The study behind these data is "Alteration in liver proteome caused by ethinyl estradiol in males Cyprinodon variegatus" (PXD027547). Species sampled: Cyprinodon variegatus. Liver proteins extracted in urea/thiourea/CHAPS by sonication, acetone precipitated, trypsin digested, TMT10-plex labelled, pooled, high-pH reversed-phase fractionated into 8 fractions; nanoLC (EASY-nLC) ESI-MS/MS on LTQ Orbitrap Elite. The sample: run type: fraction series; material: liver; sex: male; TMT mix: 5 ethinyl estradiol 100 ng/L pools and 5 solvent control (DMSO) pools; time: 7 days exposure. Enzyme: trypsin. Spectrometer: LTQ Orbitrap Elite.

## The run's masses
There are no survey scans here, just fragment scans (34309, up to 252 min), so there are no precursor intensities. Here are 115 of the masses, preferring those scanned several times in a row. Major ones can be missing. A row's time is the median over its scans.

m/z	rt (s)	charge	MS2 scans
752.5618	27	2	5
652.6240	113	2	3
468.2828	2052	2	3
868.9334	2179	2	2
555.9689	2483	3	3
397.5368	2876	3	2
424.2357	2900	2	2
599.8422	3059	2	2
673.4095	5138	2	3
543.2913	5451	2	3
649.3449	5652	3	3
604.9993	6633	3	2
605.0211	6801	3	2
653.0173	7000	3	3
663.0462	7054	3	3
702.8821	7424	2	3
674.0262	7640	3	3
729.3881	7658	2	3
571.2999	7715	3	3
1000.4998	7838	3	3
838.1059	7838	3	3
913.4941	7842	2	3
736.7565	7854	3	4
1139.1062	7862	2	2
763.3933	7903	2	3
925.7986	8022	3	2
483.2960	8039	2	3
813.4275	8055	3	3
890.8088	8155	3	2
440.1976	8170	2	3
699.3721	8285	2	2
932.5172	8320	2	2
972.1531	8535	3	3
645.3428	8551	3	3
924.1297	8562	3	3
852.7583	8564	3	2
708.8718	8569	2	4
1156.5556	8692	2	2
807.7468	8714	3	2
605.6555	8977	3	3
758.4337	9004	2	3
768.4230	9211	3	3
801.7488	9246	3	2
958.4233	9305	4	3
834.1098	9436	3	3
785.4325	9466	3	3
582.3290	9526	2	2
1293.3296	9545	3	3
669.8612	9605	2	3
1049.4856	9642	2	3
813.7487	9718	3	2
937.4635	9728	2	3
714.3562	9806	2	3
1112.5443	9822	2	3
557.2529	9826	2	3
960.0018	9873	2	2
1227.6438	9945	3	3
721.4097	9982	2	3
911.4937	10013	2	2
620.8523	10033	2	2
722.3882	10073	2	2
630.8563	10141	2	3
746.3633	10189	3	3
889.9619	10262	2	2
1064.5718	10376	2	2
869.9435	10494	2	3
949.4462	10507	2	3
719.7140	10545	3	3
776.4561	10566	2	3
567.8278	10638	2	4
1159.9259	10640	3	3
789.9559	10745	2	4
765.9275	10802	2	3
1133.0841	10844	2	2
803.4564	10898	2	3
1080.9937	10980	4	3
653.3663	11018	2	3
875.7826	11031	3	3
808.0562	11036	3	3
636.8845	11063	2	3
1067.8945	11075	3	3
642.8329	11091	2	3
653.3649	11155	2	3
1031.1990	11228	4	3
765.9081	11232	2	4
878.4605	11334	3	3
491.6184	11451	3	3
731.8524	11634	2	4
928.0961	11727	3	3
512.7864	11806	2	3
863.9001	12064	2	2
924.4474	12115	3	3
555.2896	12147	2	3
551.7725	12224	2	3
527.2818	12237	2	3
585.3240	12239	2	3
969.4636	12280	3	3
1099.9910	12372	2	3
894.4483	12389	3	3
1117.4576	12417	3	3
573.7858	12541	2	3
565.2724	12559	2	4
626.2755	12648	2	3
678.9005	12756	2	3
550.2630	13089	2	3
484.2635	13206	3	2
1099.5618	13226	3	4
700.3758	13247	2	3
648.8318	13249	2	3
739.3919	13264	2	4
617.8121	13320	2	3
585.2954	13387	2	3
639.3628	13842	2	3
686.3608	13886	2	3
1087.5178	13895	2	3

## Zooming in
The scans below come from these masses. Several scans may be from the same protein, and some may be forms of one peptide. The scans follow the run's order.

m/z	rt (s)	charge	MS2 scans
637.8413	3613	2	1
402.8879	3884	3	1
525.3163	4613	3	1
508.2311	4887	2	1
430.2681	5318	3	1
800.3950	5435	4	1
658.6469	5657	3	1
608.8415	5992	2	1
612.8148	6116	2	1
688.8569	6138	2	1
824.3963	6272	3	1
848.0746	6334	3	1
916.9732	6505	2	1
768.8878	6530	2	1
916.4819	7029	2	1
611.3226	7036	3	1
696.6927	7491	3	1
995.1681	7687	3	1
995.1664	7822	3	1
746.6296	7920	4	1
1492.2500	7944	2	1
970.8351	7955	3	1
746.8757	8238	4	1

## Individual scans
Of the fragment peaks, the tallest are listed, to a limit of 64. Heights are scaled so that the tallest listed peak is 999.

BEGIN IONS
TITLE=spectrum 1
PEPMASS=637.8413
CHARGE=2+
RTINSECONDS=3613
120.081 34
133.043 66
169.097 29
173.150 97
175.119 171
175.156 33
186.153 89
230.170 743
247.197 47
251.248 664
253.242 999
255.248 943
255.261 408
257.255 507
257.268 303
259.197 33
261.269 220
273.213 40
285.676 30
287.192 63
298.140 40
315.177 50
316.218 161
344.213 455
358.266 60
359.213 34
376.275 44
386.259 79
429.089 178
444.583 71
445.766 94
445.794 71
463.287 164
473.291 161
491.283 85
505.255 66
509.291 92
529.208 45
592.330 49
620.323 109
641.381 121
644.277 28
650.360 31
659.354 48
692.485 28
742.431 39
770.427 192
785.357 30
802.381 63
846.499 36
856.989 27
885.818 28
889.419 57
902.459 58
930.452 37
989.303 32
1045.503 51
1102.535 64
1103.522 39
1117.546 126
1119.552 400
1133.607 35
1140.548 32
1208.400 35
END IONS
Top hit: (tmt)-GVSPAEC(cam)AVR 90%
Ions assigned:
y1: 175.119
y4: 505.255
y7: 802.381
y8: 889.419
b1: 287.192
b2: 386.259
b3: 473.291
b5: 641.381
b6: 770.427
b7: 930.452
y7-NH3: 785.357
a1: 259.197
a2: 358.266
a6: 742.431
a7: 902.459
immonium C(cam): 133.043
cleaved tag: 230.170

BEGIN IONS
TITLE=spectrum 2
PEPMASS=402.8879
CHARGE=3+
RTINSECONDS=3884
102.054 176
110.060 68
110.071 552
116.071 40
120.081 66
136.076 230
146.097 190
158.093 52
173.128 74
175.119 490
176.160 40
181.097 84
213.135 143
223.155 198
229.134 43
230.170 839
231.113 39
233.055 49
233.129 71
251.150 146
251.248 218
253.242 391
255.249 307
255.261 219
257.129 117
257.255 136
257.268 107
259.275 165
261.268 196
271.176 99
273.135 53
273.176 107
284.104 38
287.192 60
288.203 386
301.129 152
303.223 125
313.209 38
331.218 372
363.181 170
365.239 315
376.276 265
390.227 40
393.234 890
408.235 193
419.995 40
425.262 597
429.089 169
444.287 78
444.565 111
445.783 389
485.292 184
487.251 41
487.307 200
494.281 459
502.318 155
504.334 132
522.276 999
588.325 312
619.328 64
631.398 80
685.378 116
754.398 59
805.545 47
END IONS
Top hit: (tmt)-YEPYHIR 99%
Ions assigned:
y1: 175.119
y2: 288.203
y3: 425.262
y3^2: 213.135
y4: 588.325
y5: 685.378
b1: 393.234
b2: 522.276
b3: 619.328
y1-NH3: 158.093
y2-NH3: 271.176
y3-NH3: 408.235
a1: 365.239
a2: 494.281
internal HI-CO: 223.155
internal HI: 251.150
internal YH-CO: 273.135
internal YH: 301.129
immonium E: 102.054
immonium H: 110.071
immonium Y: 136.076
cleaved tag: 230.170

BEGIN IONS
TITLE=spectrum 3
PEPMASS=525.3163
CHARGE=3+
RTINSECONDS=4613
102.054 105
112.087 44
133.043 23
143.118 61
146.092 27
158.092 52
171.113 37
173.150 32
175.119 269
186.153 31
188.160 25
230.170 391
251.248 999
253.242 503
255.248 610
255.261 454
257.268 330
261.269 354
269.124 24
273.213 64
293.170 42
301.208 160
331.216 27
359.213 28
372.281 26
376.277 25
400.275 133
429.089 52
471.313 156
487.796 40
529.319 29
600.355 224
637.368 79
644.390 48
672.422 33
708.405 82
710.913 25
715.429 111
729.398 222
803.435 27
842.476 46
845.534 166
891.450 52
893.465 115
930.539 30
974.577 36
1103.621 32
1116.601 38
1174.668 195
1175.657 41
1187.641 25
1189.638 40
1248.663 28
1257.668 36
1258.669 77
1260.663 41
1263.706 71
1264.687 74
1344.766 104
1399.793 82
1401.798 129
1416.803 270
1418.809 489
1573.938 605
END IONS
Top hit: (tmt)-AVAEELAK(tmt)ER 99%
Ions assigned:
y1: 175.119
y3^2: 331.216
y5: 845.534
y6: 974.577
y6^2: 487.796
y7: 1103.621
y8: 1174.668
y9^2: 637.368
b1: 301.208
b2: 400.275
b3: 471.313
b4: 600.355
b5: 729.398
b6: 842.476
b9: 1399.793
y1-NH3: 158.092
y3-NH3: 644.390
y4-NH3: 715.429
a1: 273.213
a2: 372.281
prec: 1573.938
immonium E: 102.054
immonium R-NH3: 112.087
cleaved tag: 230.170

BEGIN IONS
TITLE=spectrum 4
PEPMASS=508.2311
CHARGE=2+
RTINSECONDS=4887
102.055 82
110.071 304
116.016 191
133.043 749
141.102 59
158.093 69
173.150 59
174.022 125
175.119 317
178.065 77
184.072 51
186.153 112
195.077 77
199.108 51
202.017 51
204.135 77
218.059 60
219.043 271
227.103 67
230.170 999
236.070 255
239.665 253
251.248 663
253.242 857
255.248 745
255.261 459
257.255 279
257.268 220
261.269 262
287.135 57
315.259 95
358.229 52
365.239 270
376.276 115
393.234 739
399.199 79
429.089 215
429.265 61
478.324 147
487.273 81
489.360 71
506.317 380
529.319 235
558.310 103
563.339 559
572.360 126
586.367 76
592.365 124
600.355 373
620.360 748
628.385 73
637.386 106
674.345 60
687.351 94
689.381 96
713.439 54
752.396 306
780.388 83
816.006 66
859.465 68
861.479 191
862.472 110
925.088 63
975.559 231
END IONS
Top hit: (tmt)-YIGGC(cam)C(cam)G 95%
Ions assigned:
y2: 236.070
b1: 393.234
b2: 506.317
b3: 563.339
b4: 620.360
b5: 780.388
y2-H2O: 218.059
a1: 365.239
a2: 478.324
a4: 592.365
a5: 752.396
immonium C(cam): 133.043
cleaved tag: 230.170

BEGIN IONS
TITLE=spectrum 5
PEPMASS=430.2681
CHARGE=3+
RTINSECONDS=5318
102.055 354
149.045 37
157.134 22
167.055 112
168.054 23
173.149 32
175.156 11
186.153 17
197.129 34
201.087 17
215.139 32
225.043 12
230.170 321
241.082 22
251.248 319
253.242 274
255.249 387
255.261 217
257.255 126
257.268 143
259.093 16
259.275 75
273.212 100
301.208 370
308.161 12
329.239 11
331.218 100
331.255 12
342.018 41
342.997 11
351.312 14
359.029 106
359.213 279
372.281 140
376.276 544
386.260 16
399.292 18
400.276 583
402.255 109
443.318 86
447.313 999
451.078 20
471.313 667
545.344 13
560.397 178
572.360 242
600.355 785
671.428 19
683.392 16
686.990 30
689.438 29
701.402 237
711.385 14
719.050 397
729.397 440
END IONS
Compared with scan 3, the neutral mass is about 285.14 Da lighter. Shared peaks include scan 3's b1, b2, b3, b4 and b5. Shifted by that mass: that scan's y5 to 560.397 (y3 here), y6 to 689.438 (y4 here).
Top hit: (tmt)-AVAEELAK(tmt) 99%
Ions assigned:
y1: 376.276
y2: 447.313
y3: 560.397
y4: 689.438
b1: 301.208
b2: 400.276
b3: 471.313
b4: 600.355
b5: 729.397
y4-H2O: 671.428
b5-H2O: 711.385
a1: 273.212
a2: 372.281
a3: 443.318
a4: 572.360
a5: 701.402
internal AE: 201.087
internal EE-H2O: 241.082
internal EE: 259.093
immonium E: 102.055
cleaved tag: 230.170

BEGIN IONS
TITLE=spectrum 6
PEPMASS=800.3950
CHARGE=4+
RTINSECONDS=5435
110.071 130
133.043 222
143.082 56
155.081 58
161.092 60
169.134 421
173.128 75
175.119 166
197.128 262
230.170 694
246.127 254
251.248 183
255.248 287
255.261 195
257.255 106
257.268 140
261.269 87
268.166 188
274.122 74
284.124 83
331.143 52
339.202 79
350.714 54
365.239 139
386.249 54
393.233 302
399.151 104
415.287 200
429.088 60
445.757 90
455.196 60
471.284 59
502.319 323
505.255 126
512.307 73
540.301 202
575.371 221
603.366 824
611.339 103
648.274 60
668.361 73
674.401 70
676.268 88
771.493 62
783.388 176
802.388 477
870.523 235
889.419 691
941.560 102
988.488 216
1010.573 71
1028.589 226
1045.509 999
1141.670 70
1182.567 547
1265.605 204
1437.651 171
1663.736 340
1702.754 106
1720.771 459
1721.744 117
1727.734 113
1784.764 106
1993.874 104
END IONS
Relative to scan 1, the neutral mass is about 1923.88 Da heavier. The peaks in common include scan 1's y1, y4, y7 and y8.
Top hit: TSGK(tmt)PVAASLC(cam)IGP(ox)EGDMHGVSPAEC(cam)AVR 50%; or TSGK(tmt)PVAASLC(cam)IGPEGDM(ox)HGVSPAEC(cam)AVR 50%
The fragments leave the site open.
Ions assigned (best match):
y1: 175.119
y4: 505.255
y7: 802.388
y8: 889.419
y9: 988.488
y10: 1045.509
y11: 1182.567
y16: 1727.734
y17: 1784.764
b4: 603.366
b5^2: 350.714
b7: 870.523
b8: 941.560
b8^2: 471.284
b9: 1028.589
b10: 1141.670
b9-H2O: 1010.573
a2: 161.092
a4: 575.371
internal AA: 143.082
internal PV-CO: 169.134
internal PV: 197.128
internal LC(cam)-CO: 246.127
internal PVA: 268.166
internal LC(cam): 274.122
internal C(cam)IG: 331.143
internal PVAA: 339.202
internal GK(tmt): 415.287
internal SGK(tmt): 502.319
immonium H: 110.071
immonium C(cam): 133.043
cleaved tag: 230.170

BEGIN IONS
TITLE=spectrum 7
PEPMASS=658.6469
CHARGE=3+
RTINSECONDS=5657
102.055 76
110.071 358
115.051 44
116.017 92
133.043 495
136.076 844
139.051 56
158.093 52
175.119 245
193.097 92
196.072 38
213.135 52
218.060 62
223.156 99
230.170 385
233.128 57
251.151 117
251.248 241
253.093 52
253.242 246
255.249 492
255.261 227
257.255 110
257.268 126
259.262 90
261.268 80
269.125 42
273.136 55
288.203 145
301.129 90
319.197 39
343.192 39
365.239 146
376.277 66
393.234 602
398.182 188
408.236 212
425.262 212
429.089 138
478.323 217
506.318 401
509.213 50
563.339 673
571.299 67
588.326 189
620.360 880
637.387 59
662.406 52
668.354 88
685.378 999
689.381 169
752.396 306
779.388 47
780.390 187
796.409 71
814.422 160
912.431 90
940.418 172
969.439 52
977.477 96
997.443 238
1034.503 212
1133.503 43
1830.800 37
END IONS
Against scan 2, this peptide measures about 767.28 Da heavier. Recurring here: that scan's b1, y1, y2, y3, y3^2, y4 and y5.
Top hit: (tmt)-YIGGC(cam)C(cam)GYEPYHIR 99%
Ions assigned:
y1: 175.119
y2: 288.203
y3: 425.262
y3^2: 213.135
y4: 588.326
y5: 685.378
y5^2: 343.192
y6: 814.422
y7: 977.477
y8: 1034.503
b1: 393.234
b2: 506.318
b3: 563.339
b4: 620.360
b5: 780.390
b6: 940.418
b7: 997.443
y1-NH3: 158.093
y3-NH3: 408.236
y4-NH3: 571.299
y5-NH3: 668.354
y6-H2O: 796.409
a1: 365.239
a2: 478.323
a5: 752.396
a6: 912.431
internal GG: 115.051
internal GC(cam): 218.060
internal HI-CO: 223.156
internal HI: 251.151
internal YH-CO: 273.136
internal YH: 301.129
internal PYH: 398.182
immonium E: 102.055
immonium H: 110.071
immonium C(cam): 133.043
immonium Y: 136.076
cleaved tag: 230.170

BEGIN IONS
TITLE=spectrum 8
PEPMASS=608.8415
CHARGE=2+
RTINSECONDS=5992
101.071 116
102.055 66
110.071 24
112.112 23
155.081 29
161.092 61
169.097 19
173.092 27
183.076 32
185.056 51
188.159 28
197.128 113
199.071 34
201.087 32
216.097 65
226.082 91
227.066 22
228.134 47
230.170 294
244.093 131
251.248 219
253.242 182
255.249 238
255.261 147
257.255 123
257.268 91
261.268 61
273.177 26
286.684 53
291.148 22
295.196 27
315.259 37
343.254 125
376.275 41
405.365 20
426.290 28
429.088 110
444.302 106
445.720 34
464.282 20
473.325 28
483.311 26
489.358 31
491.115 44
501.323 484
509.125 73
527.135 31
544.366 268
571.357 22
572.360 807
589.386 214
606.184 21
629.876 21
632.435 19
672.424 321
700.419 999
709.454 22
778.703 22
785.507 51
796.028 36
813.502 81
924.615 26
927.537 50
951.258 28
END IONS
Top hit: (tmt)-LTGAQINEAA 99%
Ions assigned:
y2: 161.092
b1: 343.254
b2: 444.302
b3: 501.323
b4: 572.360
b5: 700.419
b6: 813.502
b7: 927.537
b2-H2O: 426.290
b3-H2O: 483.311
a1: 315.259
a3: 473.325
a4: 544.366
a5: 672.424
a6: 785.507
internal EA-CO: 173.092
internal EA-H2O: 183.076
internal EA: 201.087
internal NE-CO: 216.097
internal NE-H2O: 226.082
internal IN: 228.134
internal NE: 244.093
immonium Q: 101.071
immonium E: 102.055
cleaved tag: 230.170

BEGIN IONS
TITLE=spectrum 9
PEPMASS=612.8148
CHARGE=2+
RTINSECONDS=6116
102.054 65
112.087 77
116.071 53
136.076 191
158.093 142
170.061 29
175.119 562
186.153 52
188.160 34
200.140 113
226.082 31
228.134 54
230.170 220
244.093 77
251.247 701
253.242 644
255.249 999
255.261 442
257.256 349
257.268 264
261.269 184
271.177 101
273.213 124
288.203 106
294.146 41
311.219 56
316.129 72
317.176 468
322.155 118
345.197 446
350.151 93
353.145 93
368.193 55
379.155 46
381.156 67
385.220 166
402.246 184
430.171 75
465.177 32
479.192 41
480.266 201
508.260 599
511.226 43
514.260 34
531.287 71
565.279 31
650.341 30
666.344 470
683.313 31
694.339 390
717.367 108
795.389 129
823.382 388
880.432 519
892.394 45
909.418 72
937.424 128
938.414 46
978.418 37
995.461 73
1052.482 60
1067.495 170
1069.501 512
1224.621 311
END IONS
Top hit: (tmt)-DYWENIR 99%
Ions assigned:
y1: 175.119
y2: 288.203
y3: 402.246
y4: 531.287
y5: 717.367
y6: 880.432
b1: 345.197
b2: 508.260
b3: 694.339
b4: 823.382
b5: 937.424
y1-NH3: 158.093
y2-NH3: 271.177
y3-NH3: 385.220
y4-NH3: 514.260
a2: 480.266
a3: 666.344
a4: 795.389
prec: 1224.621
internal WEN: 430.171
internal YWE: 479.192
immonium E: 102.054
immonium R-NH3: 112.087
immonium Y: 136.076
cleaved tag: 230.170

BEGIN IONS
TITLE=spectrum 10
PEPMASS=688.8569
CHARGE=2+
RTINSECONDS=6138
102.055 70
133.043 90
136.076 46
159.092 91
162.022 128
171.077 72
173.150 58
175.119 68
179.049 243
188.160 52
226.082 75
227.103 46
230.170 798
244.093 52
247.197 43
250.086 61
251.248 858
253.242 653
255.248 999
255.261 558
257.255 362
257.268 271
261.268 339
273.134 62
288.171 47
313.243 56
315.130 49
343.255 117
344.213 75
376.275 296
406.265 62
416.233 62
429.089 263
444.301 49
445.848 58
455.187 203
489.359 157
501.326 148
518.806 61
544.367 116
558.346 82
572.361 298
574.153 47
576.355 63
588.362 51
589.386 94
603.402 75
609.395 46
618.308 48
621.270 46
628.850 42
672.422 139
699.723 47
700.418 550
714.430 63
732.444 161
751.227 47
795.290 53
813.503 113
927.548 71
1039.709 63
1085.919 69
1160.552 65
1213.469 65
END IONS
Against scan 8, this peptide measures about 160.03 Da heavier. Shared peaks include that scan's b1, b2, b3, b4, b5, b6 and b7.
Top hit: (tmt)-LTGAQINEAAC(cam) 99%
Ions assigned:
y1: 179.049
y2: 250.086
b1: 343.255
b2: 444.301
b3: 501.326
b4: 572.361
b5: 700.418
b6: 813.503
b7: 927.548
a4: 544.367
a5: 672.422
immonium E: 102.055
immonium C(cam): 133.043
cleaved tag: 230.170

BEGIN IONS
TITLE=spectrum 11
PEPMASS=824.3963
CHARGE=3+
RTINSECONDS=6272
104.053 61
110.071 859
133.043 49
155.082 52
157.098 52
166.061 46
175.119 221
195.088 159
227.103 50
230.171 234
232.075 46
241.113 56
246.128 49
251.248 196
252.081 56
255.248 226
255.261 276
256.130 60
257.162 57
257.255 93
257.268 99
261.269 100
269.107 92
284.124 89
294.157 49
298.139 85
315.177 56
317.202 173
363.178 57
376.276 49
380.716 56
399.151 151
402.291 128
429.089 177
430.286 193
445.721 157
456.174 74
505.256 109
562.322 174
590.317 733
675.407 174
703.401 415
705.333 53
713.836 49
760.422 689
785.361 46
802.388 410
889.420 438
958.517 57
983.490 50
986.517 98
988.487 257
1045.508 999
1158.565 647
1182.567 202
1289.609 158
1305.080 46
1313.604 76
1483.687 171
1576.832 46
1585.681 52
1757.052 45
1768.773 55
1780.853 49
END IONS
Against scan 1, this peptide measures about 1196.50 Da heavier. Recurring here: that scan's y1, y4, y7 and y8. Shifted by that mass: scan 1's b1 to 1483.687 (b12 here).
Top hit: (tmt)-SLC(cam)IGPEGDMHGVSPAEC(cam)AVR 99%
Ions assigned:
y1: 175.119
y4: 505.256
y6: 705.333
y7: 802.388
y8: 889.420
y9: 988.487
y10: 1045.508
y11: 1182.567
y12: 1313.604
y17: 1768.773
b1: 317.202
b2: 430.286
b3: 590.317
b4: 703.401
b5: 760.422
b7: 986.517
b9: 1158.565
b10: 1289.609
b11^2: 713.836
b12: 1483.687
y2-NH3: 257.162
y7-NH3: 785.361
a2: 402.291
a3: 562.322
a4: 675.407
a7: 958.517
internal GP: 155.082
internal GV: 157.098
internal HG: 195.088
internal PE: 227.103
internal C(cam)A: 232.075
internal MH-CO: 241.113
internal SPA: 256.130
internal MH: 269.107
internal GPE: 284.124
internal HGV: 294.157
internal PAE: 298.139
internal PEGD: 399.151
immonium M: 104.053
immonium H: 110.071
immonium C(cam): 133.043
cleaved tag: 230.171

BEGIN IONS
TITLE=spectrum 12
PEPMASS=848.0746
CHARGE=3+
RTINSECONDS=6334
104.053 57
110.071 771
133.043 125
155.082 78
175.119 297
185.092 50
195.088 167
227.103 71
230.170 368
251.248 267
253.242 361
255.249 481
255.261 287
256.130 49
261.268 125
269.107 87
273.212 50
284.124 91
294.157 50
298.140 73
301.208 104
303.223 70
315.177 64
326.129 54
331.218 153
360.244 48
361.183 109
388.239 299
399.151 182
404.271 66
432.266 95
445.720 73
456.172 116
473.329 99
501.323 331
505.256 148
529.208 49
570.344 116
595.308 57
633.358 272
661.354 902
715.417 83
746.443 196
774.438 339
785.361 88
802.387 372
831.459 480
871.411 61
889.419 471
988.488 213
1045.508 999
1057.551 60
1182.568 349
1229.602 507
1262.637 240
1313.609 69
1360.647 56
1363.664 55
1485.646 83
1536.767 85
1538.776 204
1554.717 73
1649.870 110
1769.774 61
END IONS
Relative to scan 11, this peptide measures about 71.03 Da heavier. Recurring here: scan 11's y1, y4, y7, y8, y9, y10, y11 and y12. Moved by the same mass: scan 11's b1 to 388.239 (b2 here), b2 to 501.323 (b3 here), b3 to 661.354 (b4 here), b4 to 774.438 (b5 here), b5 to 831.459 (b6 here).
Top hit: (tmt)-ASLC(cam)IGPEGDMHGVSPAEC(cam)AVR 99%
Ions assigned:
y1: 175.119
y4: 505.256
y7: 802.387
y8: 889.419
y9: 988.488
y10: 1045.508
y11: 1182.568
y12: 1313.609
y14: 1485.646
b1: 301.208
b2: 388.239
b3: 501.323
b4: 661.354
b5: 774.438
b6: 831.459
b8: 1057.551
b10: 1229.602
b11: 1360.647
b13: 1554.717
y7-NH3: 785.361
y8-H2O: 871.411
a1: 273.212
a2: 360.244
a3: 473.329
a4: 633.358
a5: 746.443
internal GP: 155.082
internal SP: 185.092
internal HG: 195.088
internal PE: 227.103
internal SPA: 256.130
internal MH: 269.107
internal GPE: 284.124
internal HGV: 294.157
internal PAE: 298.140
internal MHG: 326.129
internal PEGD: 399.151
internal PAEC(cam)A: 529.208
immonium M: 104.053
immonium H: 110.071
immonium C(cam): 133.043
cleaved tag: 230.170

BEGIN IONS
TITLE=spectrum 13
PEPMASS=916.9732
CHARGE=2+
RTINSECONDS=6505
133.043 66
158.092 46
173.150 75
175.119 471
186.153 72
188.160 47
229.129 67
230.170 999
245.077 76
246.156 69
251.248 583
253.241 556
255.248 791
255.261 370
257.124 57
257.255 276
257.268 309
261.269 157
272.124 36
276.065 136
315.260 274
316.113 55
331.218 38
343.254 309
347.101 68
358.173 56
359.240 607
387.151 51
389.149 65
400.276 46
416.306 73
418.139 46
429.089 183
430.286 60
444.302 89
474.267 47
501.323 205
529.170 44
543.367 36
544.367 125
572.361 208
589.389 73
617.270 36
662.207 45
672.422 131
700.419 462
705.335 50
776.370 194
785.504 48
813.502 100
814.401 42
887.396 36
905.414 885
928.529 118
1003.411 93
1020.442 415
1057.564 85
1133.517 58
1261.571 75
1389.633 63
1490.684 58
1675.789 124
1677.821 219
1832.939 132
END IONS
Against scan 10, the neutral mass is about 456.23 Da heavier. Shared peaks include that scan's b1, b2, b3, b4, b5 and b6.
Top hit: (tmt)-LTGAQIN(deam)EAAC(cam)DLAR 99%
Ions assigned:
y1: 175.119
y2: 246.156
y3: 359.240
y4: 474.267
y6: 705.335
y7: 776.370
y8: 905.414
y9: 1020.442
y10: 1133.517
y13: 1389.633
y14: 1490.684
b1: 343.254
b2: 444.302
b3: 501.323
b4: 572.361
b5: 700.419
b6: 813.502
b7: 928.529
b8: 1057.564
y1-NH3: 158.092
y2-NH3: 229.129
y5-NH3: 617.270
y8-H2O: 887.396
y9-NH3: 1003.411
a1: 315.260
a2: 416.306
a4: 544.367
a5: 672.422
a6: 785.504
prec: 1832.939
internal N(deam)E: 245.077
internal GAQ: 257.124
internal EAA: 272.124
internal C(cam)D: 276.065
internal N(deam)EA: 316.113
internal AC(cam)D: 347.101
internal TGAQ: 358.173
internal N(deam)EAA: 387.151
internal C(cam)DL: 389.149
internal AAC(cam)D: 418.139
immonium C(cam): 133.043
cleaved tag: 230.170

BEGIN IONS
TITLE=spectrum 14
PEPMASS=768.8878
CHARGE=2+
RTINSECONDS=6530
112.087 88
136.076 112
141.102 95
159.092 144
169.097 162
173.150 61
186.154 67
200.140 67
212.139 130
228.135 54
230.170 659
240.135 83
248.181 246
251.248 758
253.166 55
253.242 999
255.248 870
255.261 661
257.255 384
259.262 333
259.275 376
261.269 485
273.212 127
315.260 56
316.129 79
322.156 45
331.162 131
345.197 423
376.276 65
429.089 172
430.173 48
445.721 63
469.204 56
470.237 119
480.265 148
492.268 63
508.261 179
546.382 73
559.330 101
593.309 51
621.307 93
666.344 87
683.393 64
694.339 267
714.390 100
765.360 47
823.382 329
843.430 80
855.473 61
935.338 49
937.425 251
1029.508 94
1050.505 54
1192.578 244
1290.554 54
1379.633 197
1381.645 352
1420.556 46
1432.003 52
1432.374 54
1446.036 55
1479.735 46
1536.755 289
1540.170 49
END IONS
Relative to scan 9, this peptide measures about 312.15 Da heavier. Shared peaks include that scan's b1, b2, b3, b4 and b5. Shifted by that mass: that scan's y3 to 714.390 (y7 here), y4 to 843.430 (y8 here), y5 to 1029.508 (y9 here), y6 to 1192.578 (y10 here).
Top hit: (tmt)-DYWENIRPASG 99%
Ions assigned:
y4: 331.162
y7: 714.390
y8: 843.430
y9: 1029.508
y10: 1192.578
b1: 345.197
b2: 508.261
b3: 694.339
b4: 823.382
b5: 937.425
b6: 1050.505
y5-NH3: 470.237
a2: 480.265
a3: 666.344
prec: 1536.755
internal WEN: 430.173
immonium R-NH3: 112.087
immonium Y: 136.076
immonium W: 159.092
cleaved tag: 230.170

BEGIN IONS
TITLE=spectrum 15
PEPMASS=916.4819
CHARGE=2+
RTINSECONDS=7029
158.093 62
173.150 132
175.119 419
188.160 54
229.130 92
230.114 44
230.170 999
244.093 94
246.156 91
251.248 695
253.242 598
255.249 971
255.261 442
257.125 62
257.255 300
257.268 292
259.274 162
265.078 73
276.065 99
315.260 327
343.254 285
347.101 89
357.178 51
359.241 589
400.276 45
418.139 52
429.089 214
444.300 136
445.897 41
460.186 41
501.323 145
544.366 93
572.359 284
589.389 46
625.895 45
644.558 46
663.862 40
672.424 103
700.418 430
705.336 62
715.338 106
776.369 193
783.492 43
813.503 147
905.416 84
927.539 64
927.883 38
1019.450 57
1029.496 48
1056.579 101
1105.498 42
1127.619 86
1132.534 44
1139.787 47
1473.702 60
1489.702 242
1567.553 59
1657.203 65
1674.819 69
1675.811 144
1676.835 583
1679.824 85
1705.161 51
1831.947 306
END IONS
Relative to scan 13, this peptide measures about 0.98 Da lighter. Shared peaks include that scan's b5, b6, y1, y2, y3, y6, y7 and y8. Shifted by that mass: that scan's b7 to 927.539, b8 to 1056.579, y9 to 1019.450, y10 to 1132.534, y14 to 1489.702.
Top hit: (tmt)-LTGAQINEAAC(cam)DLAR 99%
Ions assigned:
y1: 175.119
y2: 246.156
y3: 359.241
y6: 705.336
y7: 776.369
y8: 905.416
y9: 1019.450
y10: 1132.534
y14: 1489.702
b1: 343.254
b2: 444.300
b3: 501.323
b4: 572.359
b5: 700.418
b6: 813.503
b7: 927.539
b8: 1056.579
b9: 1127.619
b12: 1473.702
y1-NH3: 158.093
y2-NH3: 229.130
a1: 315.260
a4: 544.366
a5: 672.424
prec: 1831.947
internal TGA: 230.114
internal GAQ: 257.125
internal AC(cam)D: 347.101
internal INE: 357.178
internal AAC(cam)D: 418.139
internal AC(cam)DL: 460.186
cleaved tag: 230.170

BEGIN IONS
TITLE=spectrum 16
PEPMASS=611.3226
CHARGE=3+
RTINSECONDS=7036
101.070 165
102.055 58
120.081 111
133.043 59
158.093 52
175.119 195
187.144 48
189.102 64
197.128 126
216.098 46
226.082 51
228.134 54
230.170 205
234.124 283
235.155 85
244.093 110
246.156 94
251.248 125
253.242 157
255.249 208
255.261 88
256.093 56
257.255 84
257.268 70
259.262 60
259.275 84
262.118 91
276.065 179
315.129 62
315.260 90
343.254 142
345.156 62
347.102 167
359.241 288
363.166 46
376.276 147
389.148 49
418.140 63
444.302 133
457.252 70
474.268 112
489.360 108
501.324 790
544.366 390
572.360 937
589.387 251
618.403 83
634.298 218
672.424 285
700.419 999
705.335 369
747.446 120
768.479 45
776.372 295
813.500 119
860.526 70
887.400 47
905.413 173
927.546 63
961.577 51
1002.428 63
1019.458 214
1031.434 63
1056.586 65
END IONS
Same neutral mass as scan 15, at another charge and at about the same time. Shared peaks include that scan's b8, y1, y2, y3, y6, y7, y8 and y9.
Top hit: (tmt)-LTGAQINEAAC(cam)DLAR 99%
Ions assigned:
y1: 175.119
y2: 246.156
y3: 359.241
y4: 474.268
y5: 634.298
y6: 705.335
y7: 776.372
y8: 905.413
y9: 1019.458
b1: 343.254
b2: 444.302
b3: 501.324
b4: 572.360
b5: 700.419
b6: 813.500
b7: 927.546
b8: 1056.586
y1-NH3: 158.093
y8-H2O: 887.400
y9-NH3: 1002.428
a1: 315.260
a4: 544.366
a5: 672.424
internal NE-CO: 216.098
internal NE-H2O: 226.082
internal IN: 228.134
internal NE: 244.093
internal C(cam)D: 276.065
internal NEA: 315.129
internal AC(cam)D: 347.102
internal C(cam)DL: 389.148
internal AAC(cam)D: 418.140
immonium Q: 101.070
immonium E: 102.055
immonium C(cam): 133.043
cleaved tag: 230.170

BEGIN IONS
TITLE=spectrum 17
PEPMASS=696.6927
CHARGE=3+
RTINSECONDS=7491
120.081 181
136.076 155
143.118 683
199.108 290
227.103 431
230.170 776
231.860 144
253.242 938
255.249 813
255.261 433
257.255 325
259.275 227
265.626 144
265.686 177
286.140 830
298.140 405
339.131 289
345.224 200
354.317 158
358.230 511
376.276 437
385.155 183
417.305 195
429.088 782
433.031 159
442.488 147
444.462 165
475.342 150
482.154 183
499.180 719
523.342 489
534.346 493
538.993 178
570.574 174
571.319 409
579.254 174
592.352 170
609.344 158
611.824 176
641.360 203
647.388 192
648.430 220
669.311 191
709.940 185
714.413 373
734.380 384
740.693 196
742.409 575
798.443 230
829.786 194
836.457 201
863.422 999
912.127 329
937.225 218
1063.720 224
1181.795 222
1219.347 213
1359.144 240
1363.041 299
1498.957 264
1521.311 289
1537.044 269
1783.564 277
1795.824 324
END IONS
Top hit: (tmt)-AGPWTPEASVEYPEAVR 90%
Ions assigned:
y3: 345.224
y5: 571.319
y6: 734.380
y7: 863.422
b2: 358.230
b4: 641.360
b5: 742.409
a5: 714.413
immonium Y: 136.076
cleaved tag: 230.170

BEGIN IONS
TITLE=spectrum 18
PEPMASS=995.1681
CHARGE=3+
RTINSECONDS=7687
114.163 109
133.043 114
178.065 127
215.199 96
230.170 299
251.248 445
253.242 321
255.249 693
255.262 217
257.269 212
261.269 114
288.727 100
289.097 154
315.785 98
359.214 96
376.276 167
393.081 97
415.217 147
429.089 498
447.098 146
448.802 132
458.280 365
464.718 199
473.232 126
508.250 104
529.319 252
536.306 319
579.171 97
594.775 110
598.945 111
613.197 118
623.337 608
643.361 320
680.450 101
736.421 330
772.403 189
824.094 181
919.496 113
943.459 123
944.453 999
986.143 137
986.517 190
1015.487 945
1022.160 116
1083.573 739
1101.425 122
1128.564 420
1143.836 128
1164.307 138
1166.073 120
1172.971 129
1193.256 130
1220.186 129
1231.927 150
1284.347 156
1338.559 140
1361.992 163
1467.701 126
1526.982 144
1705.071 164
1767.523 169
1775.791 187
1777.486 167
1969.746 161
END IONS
Top hit: (tmt)-EVANEGDALVAGGVC(cam)QTPSYLSC(cam)K(tmt) 99%
Ions assigned:
y1: 376.276
y2: 536.306
y3: 623.337
y4: 736.421
y6: 986.517
y7: 1083.573
b1: 359.214
b2: 458.280
b3: 529.319
b4: 643.361
b5: 772.403
b7: 944.453
b8: 1015.487
b9: 1128.564
internal C(cam)Q: 289.097
immonium C(cam): 133.043
cleaved tag: 230.170

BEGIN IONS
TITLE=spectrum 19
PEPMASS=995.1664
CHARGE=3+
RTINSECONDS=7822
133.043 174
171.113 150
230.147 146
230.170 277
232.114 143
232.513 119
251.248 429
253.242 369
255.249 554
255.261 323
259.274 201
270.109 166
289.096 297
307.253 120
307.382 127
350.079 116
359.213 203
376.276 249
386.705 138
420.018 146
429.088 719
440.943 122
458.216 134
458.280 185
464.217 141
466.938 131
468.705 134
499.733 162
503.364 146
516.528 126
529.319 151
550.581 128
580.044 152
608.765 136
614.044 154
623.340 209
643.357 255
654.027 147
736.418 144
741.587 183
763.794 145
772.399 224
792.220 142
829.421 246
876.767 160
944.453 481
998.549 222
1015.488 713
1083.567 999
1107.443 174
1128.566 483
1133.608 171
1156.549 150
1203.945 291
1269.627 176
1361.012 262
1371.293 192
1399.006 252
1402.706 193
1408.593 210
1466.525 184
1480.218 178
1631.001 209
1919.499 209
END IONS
The same precursor as scan 18, but 2 min later. Shared peaks include scan 18's b5, b7, b8, b9, y1, y3, y4 and y7.
Top hit: (tmt)-EVANEGDALVAGGVC(cam)QTPSYLSC(cam)K(tmt) 99%
Ions assigned:
y1: 376.276
y3: 623.340
y4: 736.418
y7: 1083.567
b1: 359.213
b2: 458.280
b3: 529.319
b4: 643.357
b5: 772.399
b6: 829.421
b7: 944.453
b8: 1015.488
b9: 1128.566
immonium C(cam): 133.043
cleaved tag: 230.170

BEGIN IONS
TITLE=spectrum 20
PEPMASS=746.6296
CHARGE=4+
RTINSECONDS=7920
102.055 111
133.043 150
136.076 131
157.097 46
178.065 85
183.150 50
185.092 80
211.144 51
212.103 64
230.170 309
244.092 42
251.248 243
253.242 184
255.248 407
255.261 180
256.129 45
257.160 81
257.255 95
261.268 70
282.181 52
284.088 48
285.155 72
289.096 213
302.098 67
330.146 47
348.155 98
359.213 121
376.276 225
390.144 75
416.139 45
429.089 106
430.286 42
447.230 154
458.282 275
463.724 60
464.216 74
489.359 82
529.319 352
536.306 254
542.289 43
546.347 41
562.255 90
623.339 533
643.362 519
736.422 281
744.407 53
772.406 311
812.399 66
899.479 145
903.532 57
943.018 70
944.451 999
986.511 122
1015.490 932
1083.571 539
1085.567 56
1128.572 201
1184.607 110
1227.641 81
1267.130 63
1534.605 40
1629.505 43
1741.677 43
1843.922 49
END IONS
Same neutral mass as scan 18, in a different charge state, but 4 min later. Shared peaks include that scan's b8, b9, y1, y2, y3, y4, y6 and y7.
Top hit: (tmt)-EVANEGDALVAGGVC(cam)QTPSYLSC(cam)K(tmt) 99%
Ions assigned:
y1: 376.276
y2: 536.306
y3: 623.339
y4: 736.422
y5: 899.479
y6: 986.511
y7: 1083.571
y7^2: 542.289
b1: 359.213
b2: 458.282
b3: 529.319
b4: 643.362
b5: 772.406
b7: 944.451
b8: 1015.490
b9: 1128.572
b10: 1227.641
b6-NH3: 812.399
a2: 430.286
a5: 744.407
internal GV: 157.097
internal PS: 185.092
internal NE: 244.092
internal EGD-H2O: 284.088
internal VAN: 285.155
internal C(cam)Q: 289.096
internal EGD: 302.098
internal PSY-H2O: 330.146
internal PSY: 348.155
internal C(cam)QT: 390.144
internal NEGD: 416.139
immonium E: 102.055
immonium C(cam): 133.043
immonium Y: 136.076
cleaved tag: 230.170

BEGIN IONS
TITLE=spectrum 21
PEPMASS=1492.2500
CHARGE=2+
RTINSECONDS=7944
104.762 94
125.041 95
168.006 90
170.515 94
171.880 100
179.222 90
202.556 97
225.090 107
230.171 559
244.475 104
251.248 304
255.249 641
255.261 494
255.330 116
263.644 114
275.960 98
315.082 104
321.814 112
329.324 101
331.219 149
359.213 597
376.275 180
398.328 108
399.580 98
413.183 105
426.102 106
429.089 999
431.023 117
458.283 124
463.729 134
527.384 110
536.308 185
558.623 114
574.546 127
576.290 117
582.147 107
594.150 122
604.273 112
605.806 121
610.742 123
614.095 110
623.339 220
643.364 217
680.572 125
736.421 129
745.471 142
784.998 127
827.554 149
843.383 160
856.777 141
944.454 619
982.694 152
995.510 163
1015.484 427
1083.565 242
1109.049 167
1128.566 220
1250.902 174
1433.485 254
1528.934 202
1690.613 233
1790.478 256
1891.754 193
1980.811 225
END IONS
Same neutral mass as scan 18, in a different charge state, but 4 min later. Shared peaks include that scan's b7, b8, b9, y1, y2, y3, y4 and y7.
Top hit: (tmt)-EVANEGDALVAGGVC(cam)QTPSYLSC(cam)K(tmt) 90%
Ions assigned:
y1: 376.275
y2: 536.308
y3: 623.339
y4: 736.421
y7: 1083.565
b1: 359.213
b2: 458.283
b4: 643.364
b7: 944.454
b8: 1015.484
b9: 1128.566
a1: 331.219
cleaved tag: 230.171

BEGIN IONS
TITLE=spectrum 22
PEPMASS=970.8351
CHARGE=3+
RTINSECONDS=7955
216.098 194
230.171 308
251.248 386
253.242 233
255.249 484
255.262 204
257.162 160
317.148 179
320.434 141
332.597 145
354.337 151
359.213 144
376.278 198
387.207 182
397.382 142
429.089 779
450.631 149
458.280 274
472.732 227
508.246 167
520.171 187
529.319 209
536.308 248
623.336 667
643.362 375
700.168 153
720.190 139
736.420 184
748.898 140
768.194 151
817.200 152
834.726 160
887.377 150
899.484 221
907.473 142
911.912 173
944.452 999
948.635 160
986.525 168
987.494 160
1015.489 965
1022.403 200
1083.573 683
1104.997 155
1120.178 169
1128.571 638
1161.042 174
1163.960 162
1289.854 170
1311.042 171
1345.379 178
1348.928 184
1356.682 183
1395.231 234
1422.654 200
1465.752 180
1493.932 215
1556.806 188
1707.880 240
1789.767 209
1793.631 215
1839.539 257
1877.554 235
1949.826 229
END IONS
Top hit: (tmt)-EVANEGDALVAGGVSQTPSYLSC(cam)K(tmt) 99%
Ions assigned:
y1: 376.278
y2: 536.308
y3: 623.336
y4: 736.420
y5: 899.484
y6: 986.525
y7: 1083.573
b1: 359.213
b2: 458.280
b3: 529.319
b4: 643.362
b7: 944.452
b8: 1015.489
b9: 1128.571
a8: 987.494
internal SQT: 317.148
cleaved tag: 230.171

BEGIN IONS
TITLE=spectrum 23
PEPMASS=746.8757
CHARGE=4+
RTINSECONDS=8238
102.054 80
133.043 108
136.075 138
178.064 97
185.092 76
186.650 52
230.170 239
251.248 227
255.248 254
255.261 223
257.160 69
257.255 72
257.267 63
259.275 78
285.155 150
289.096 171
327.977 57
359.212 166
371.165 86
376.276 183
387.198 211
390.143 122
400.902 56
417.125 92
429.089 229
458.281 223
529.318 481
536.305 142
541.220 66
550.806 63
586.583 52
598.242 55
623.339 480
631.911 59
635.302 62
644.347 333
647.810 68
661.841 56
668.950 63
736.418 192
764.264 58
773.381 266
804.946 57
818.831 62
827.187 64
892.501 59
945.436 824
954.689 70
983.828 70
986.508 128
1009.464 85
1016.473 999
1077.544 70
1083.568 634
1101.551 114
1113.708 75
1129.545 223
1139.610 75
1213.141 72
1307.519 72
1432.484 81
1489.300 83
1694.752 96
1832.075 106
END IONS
Compared with scan 20, the neutral mass is about 0.98 Da heavier. The peaks in common include that scan's b2, b3, y1, y2, y3, y4, y6 and y7. Shifted by that mass: that scan's b4 to 644.347, b5 to 773.381, b7 to 945.436, b8 to 1016.473.
Top hit: (tmt)-EVAN(deam)EGDALVAGGVC(cam)QTPSYLSC(cam)K(tmt) 99%
Ions assigned:
y1: 376.276
y2: 536.305
y3: 623.339
y4: 736.418
y6: 986.508
y7: 1083.568
b1: 359.212
b2: 458.281
b3: 529.318
b4: 644.347
b5: 773.381
b7: 945.436
b8: 1016.473
internal PS: 185.092
internal VAGG: 285.155
internal C(cam)Q: 289.096
internal C(cam)QT: 390.143
internal N(deam)EGD: 417.125
immonium E: 102.054
immonium C(cam): 133.043
immonium Y: 136.075
cleaved tag: 230.170

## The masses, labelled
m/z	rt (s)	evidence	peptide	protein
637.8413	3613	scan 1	(tmt)-GVSPAEC(cam)AVR	Betaine--homocysteine S-methyltransferase 1-like (A0A3Q2CUE2)
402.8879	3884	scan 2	(tmt)-YEPYHIR	Betaine--homocysteine S-methyltransferase 1-like (A0A3Q2CUE2)
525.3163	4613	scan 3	(tmt)-AVAEELAK(tmt)ER	Betaine--homocysteine S-methyltransferase 1-like (A0A3Q2CUE2)
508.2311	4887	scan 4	(tmt)-YIGGC(cam)C(cam)G	Betaine--homocysteine S-methyltransferase 1-like (A0A3Q2CUE2)
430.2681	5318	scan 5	(tmt)-AVAEELAK(tmt)	Betaine--homocysteine S-methyltransferase 1-like (A0A3Q2CUE2)
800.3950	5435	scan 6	TSGK(tmt)PVAASLC(cam)IGP(ox)EGDMHGVSPAEC(cam)AVR (site uncertain)	Betaine--homocysteine S-methyltransferase 1-like (A0A3Q2CUE2)
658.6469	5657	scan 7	(tmt)-YIGGC(cam)C(cam)GYEPYHIR	Betaine--homocysteine S-methyltransferase 1-like (A0A3Q2CUE2)
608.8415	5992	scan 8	(tmt)-LTGAQINEAA	Betaine--homocysteine S-methyltransferase 1-like (A0A3Q2CUE2)
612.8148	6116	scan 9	(tmt)-DYWENIR	Betaine--homocysteine S-methyltransferase 1-like (A0A3Q2CUE2)
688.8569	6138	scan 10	(tmt)-LTGAQINEAAC(cam)	Betaine--homocysteine S-methyltransferase 1-like (A0A3Q2CUE2)
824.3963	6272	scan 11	(tmt)-SLC(cam)IGPEGDMHGVSPAEC(cam)AVR	Betaine--homocysteine S-methyltransferase 1-like (A0A3Q2CUE2)
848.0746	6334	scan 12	(tmt)-ASLC(cam)IGPEGDMHGVSPAEC(cam)AVR	Betaine--homocysteine S-methyltransferase 1-like (A0A3Q2CUE2)
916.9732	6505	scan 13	(tmt)-LTGAQIN(deam)EAAC(cam)DLAR	Betaine--homocysteine S-methyltransferase 1-like (A0A3Q2CUE2)
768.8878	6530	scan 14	(tmt)-DYWENIRPASG	Betaine--homocysteine S-methyltransferase 1-like (A0A3Q2CUE2)
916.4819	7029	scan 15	(tmt)-LTGAQINEAAC(cam)DLAR	Betaine--homocysteine S-methyltransferase 1-like (A0A3Q2CUE2)
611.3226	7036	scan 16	(tmt)-LTGAQINEAAC(cam)DLAR	Betaine--homocysteine S-methyltransferase 1-like (A0A3Q2CUE2)
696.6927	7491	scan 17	(tmt)-AGPWTPEASVEYPEAVR	a variant or close relative of Betaine--homocysteine S-methyltransferase 1-like (A0A3Q2CUE2)
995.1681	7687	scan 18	(tmt)-EVANEGDALVAGGVC(cam)QTPSYLSC(cam)K(tmt)	Betaine--homocysteine S-methyltransferase 1-like (A0A3Q2CUE2)
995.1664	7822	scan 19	(tmt)-EVANEGDALVAGGVC(cam)QTPSYLSC(cam)K(tmt)	Betaine--homocysteine S-methyltransferase 1-like (A0A3Q2CUE2)
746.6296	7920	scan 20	(tmt)-EVANEGDALVAGGVC(cam)QTPSYLSC(cam)K(tmt)	Betaine--homocysteine S-methyltransferase 1-like (A0A3Q2CUE2)
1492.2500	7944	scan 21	(tmt)-EVANEGDALVAGGVC(cam)QTPSYLSC(cam)K(tmt)	Betaine--homocysteine S-methyltransferase 1-like (A0A3Q2CUE2)
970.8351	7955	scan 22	(tmt)-EVANEGDALVAGGVSQTPSYLSC(cam)K(tmt)	a variant or close relative of Betaine--homocysteine S-methyltransferase 1-like (A0A3Q2CUE2)
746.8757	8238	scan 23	(tmt)-EVAN(deam)EGDALVAGGVC(cam)QTPSYLSC(cam)K(tmt)	Betaine--homocysteine S-methyltransferase 1-like (A0A3Q2CUE2)

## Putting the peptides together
- Scans 1, 2, 3, 4, 5, 6, 7, 8, 9, 10, 11, 12, 13, 14, 15, 16, 17, 18, 19, 20, 21, 22 and 23: 17 peptides of Betaine--homocysteine S-methyltransferase 1-like (A0A3Q2CUE2) or of its close relatives.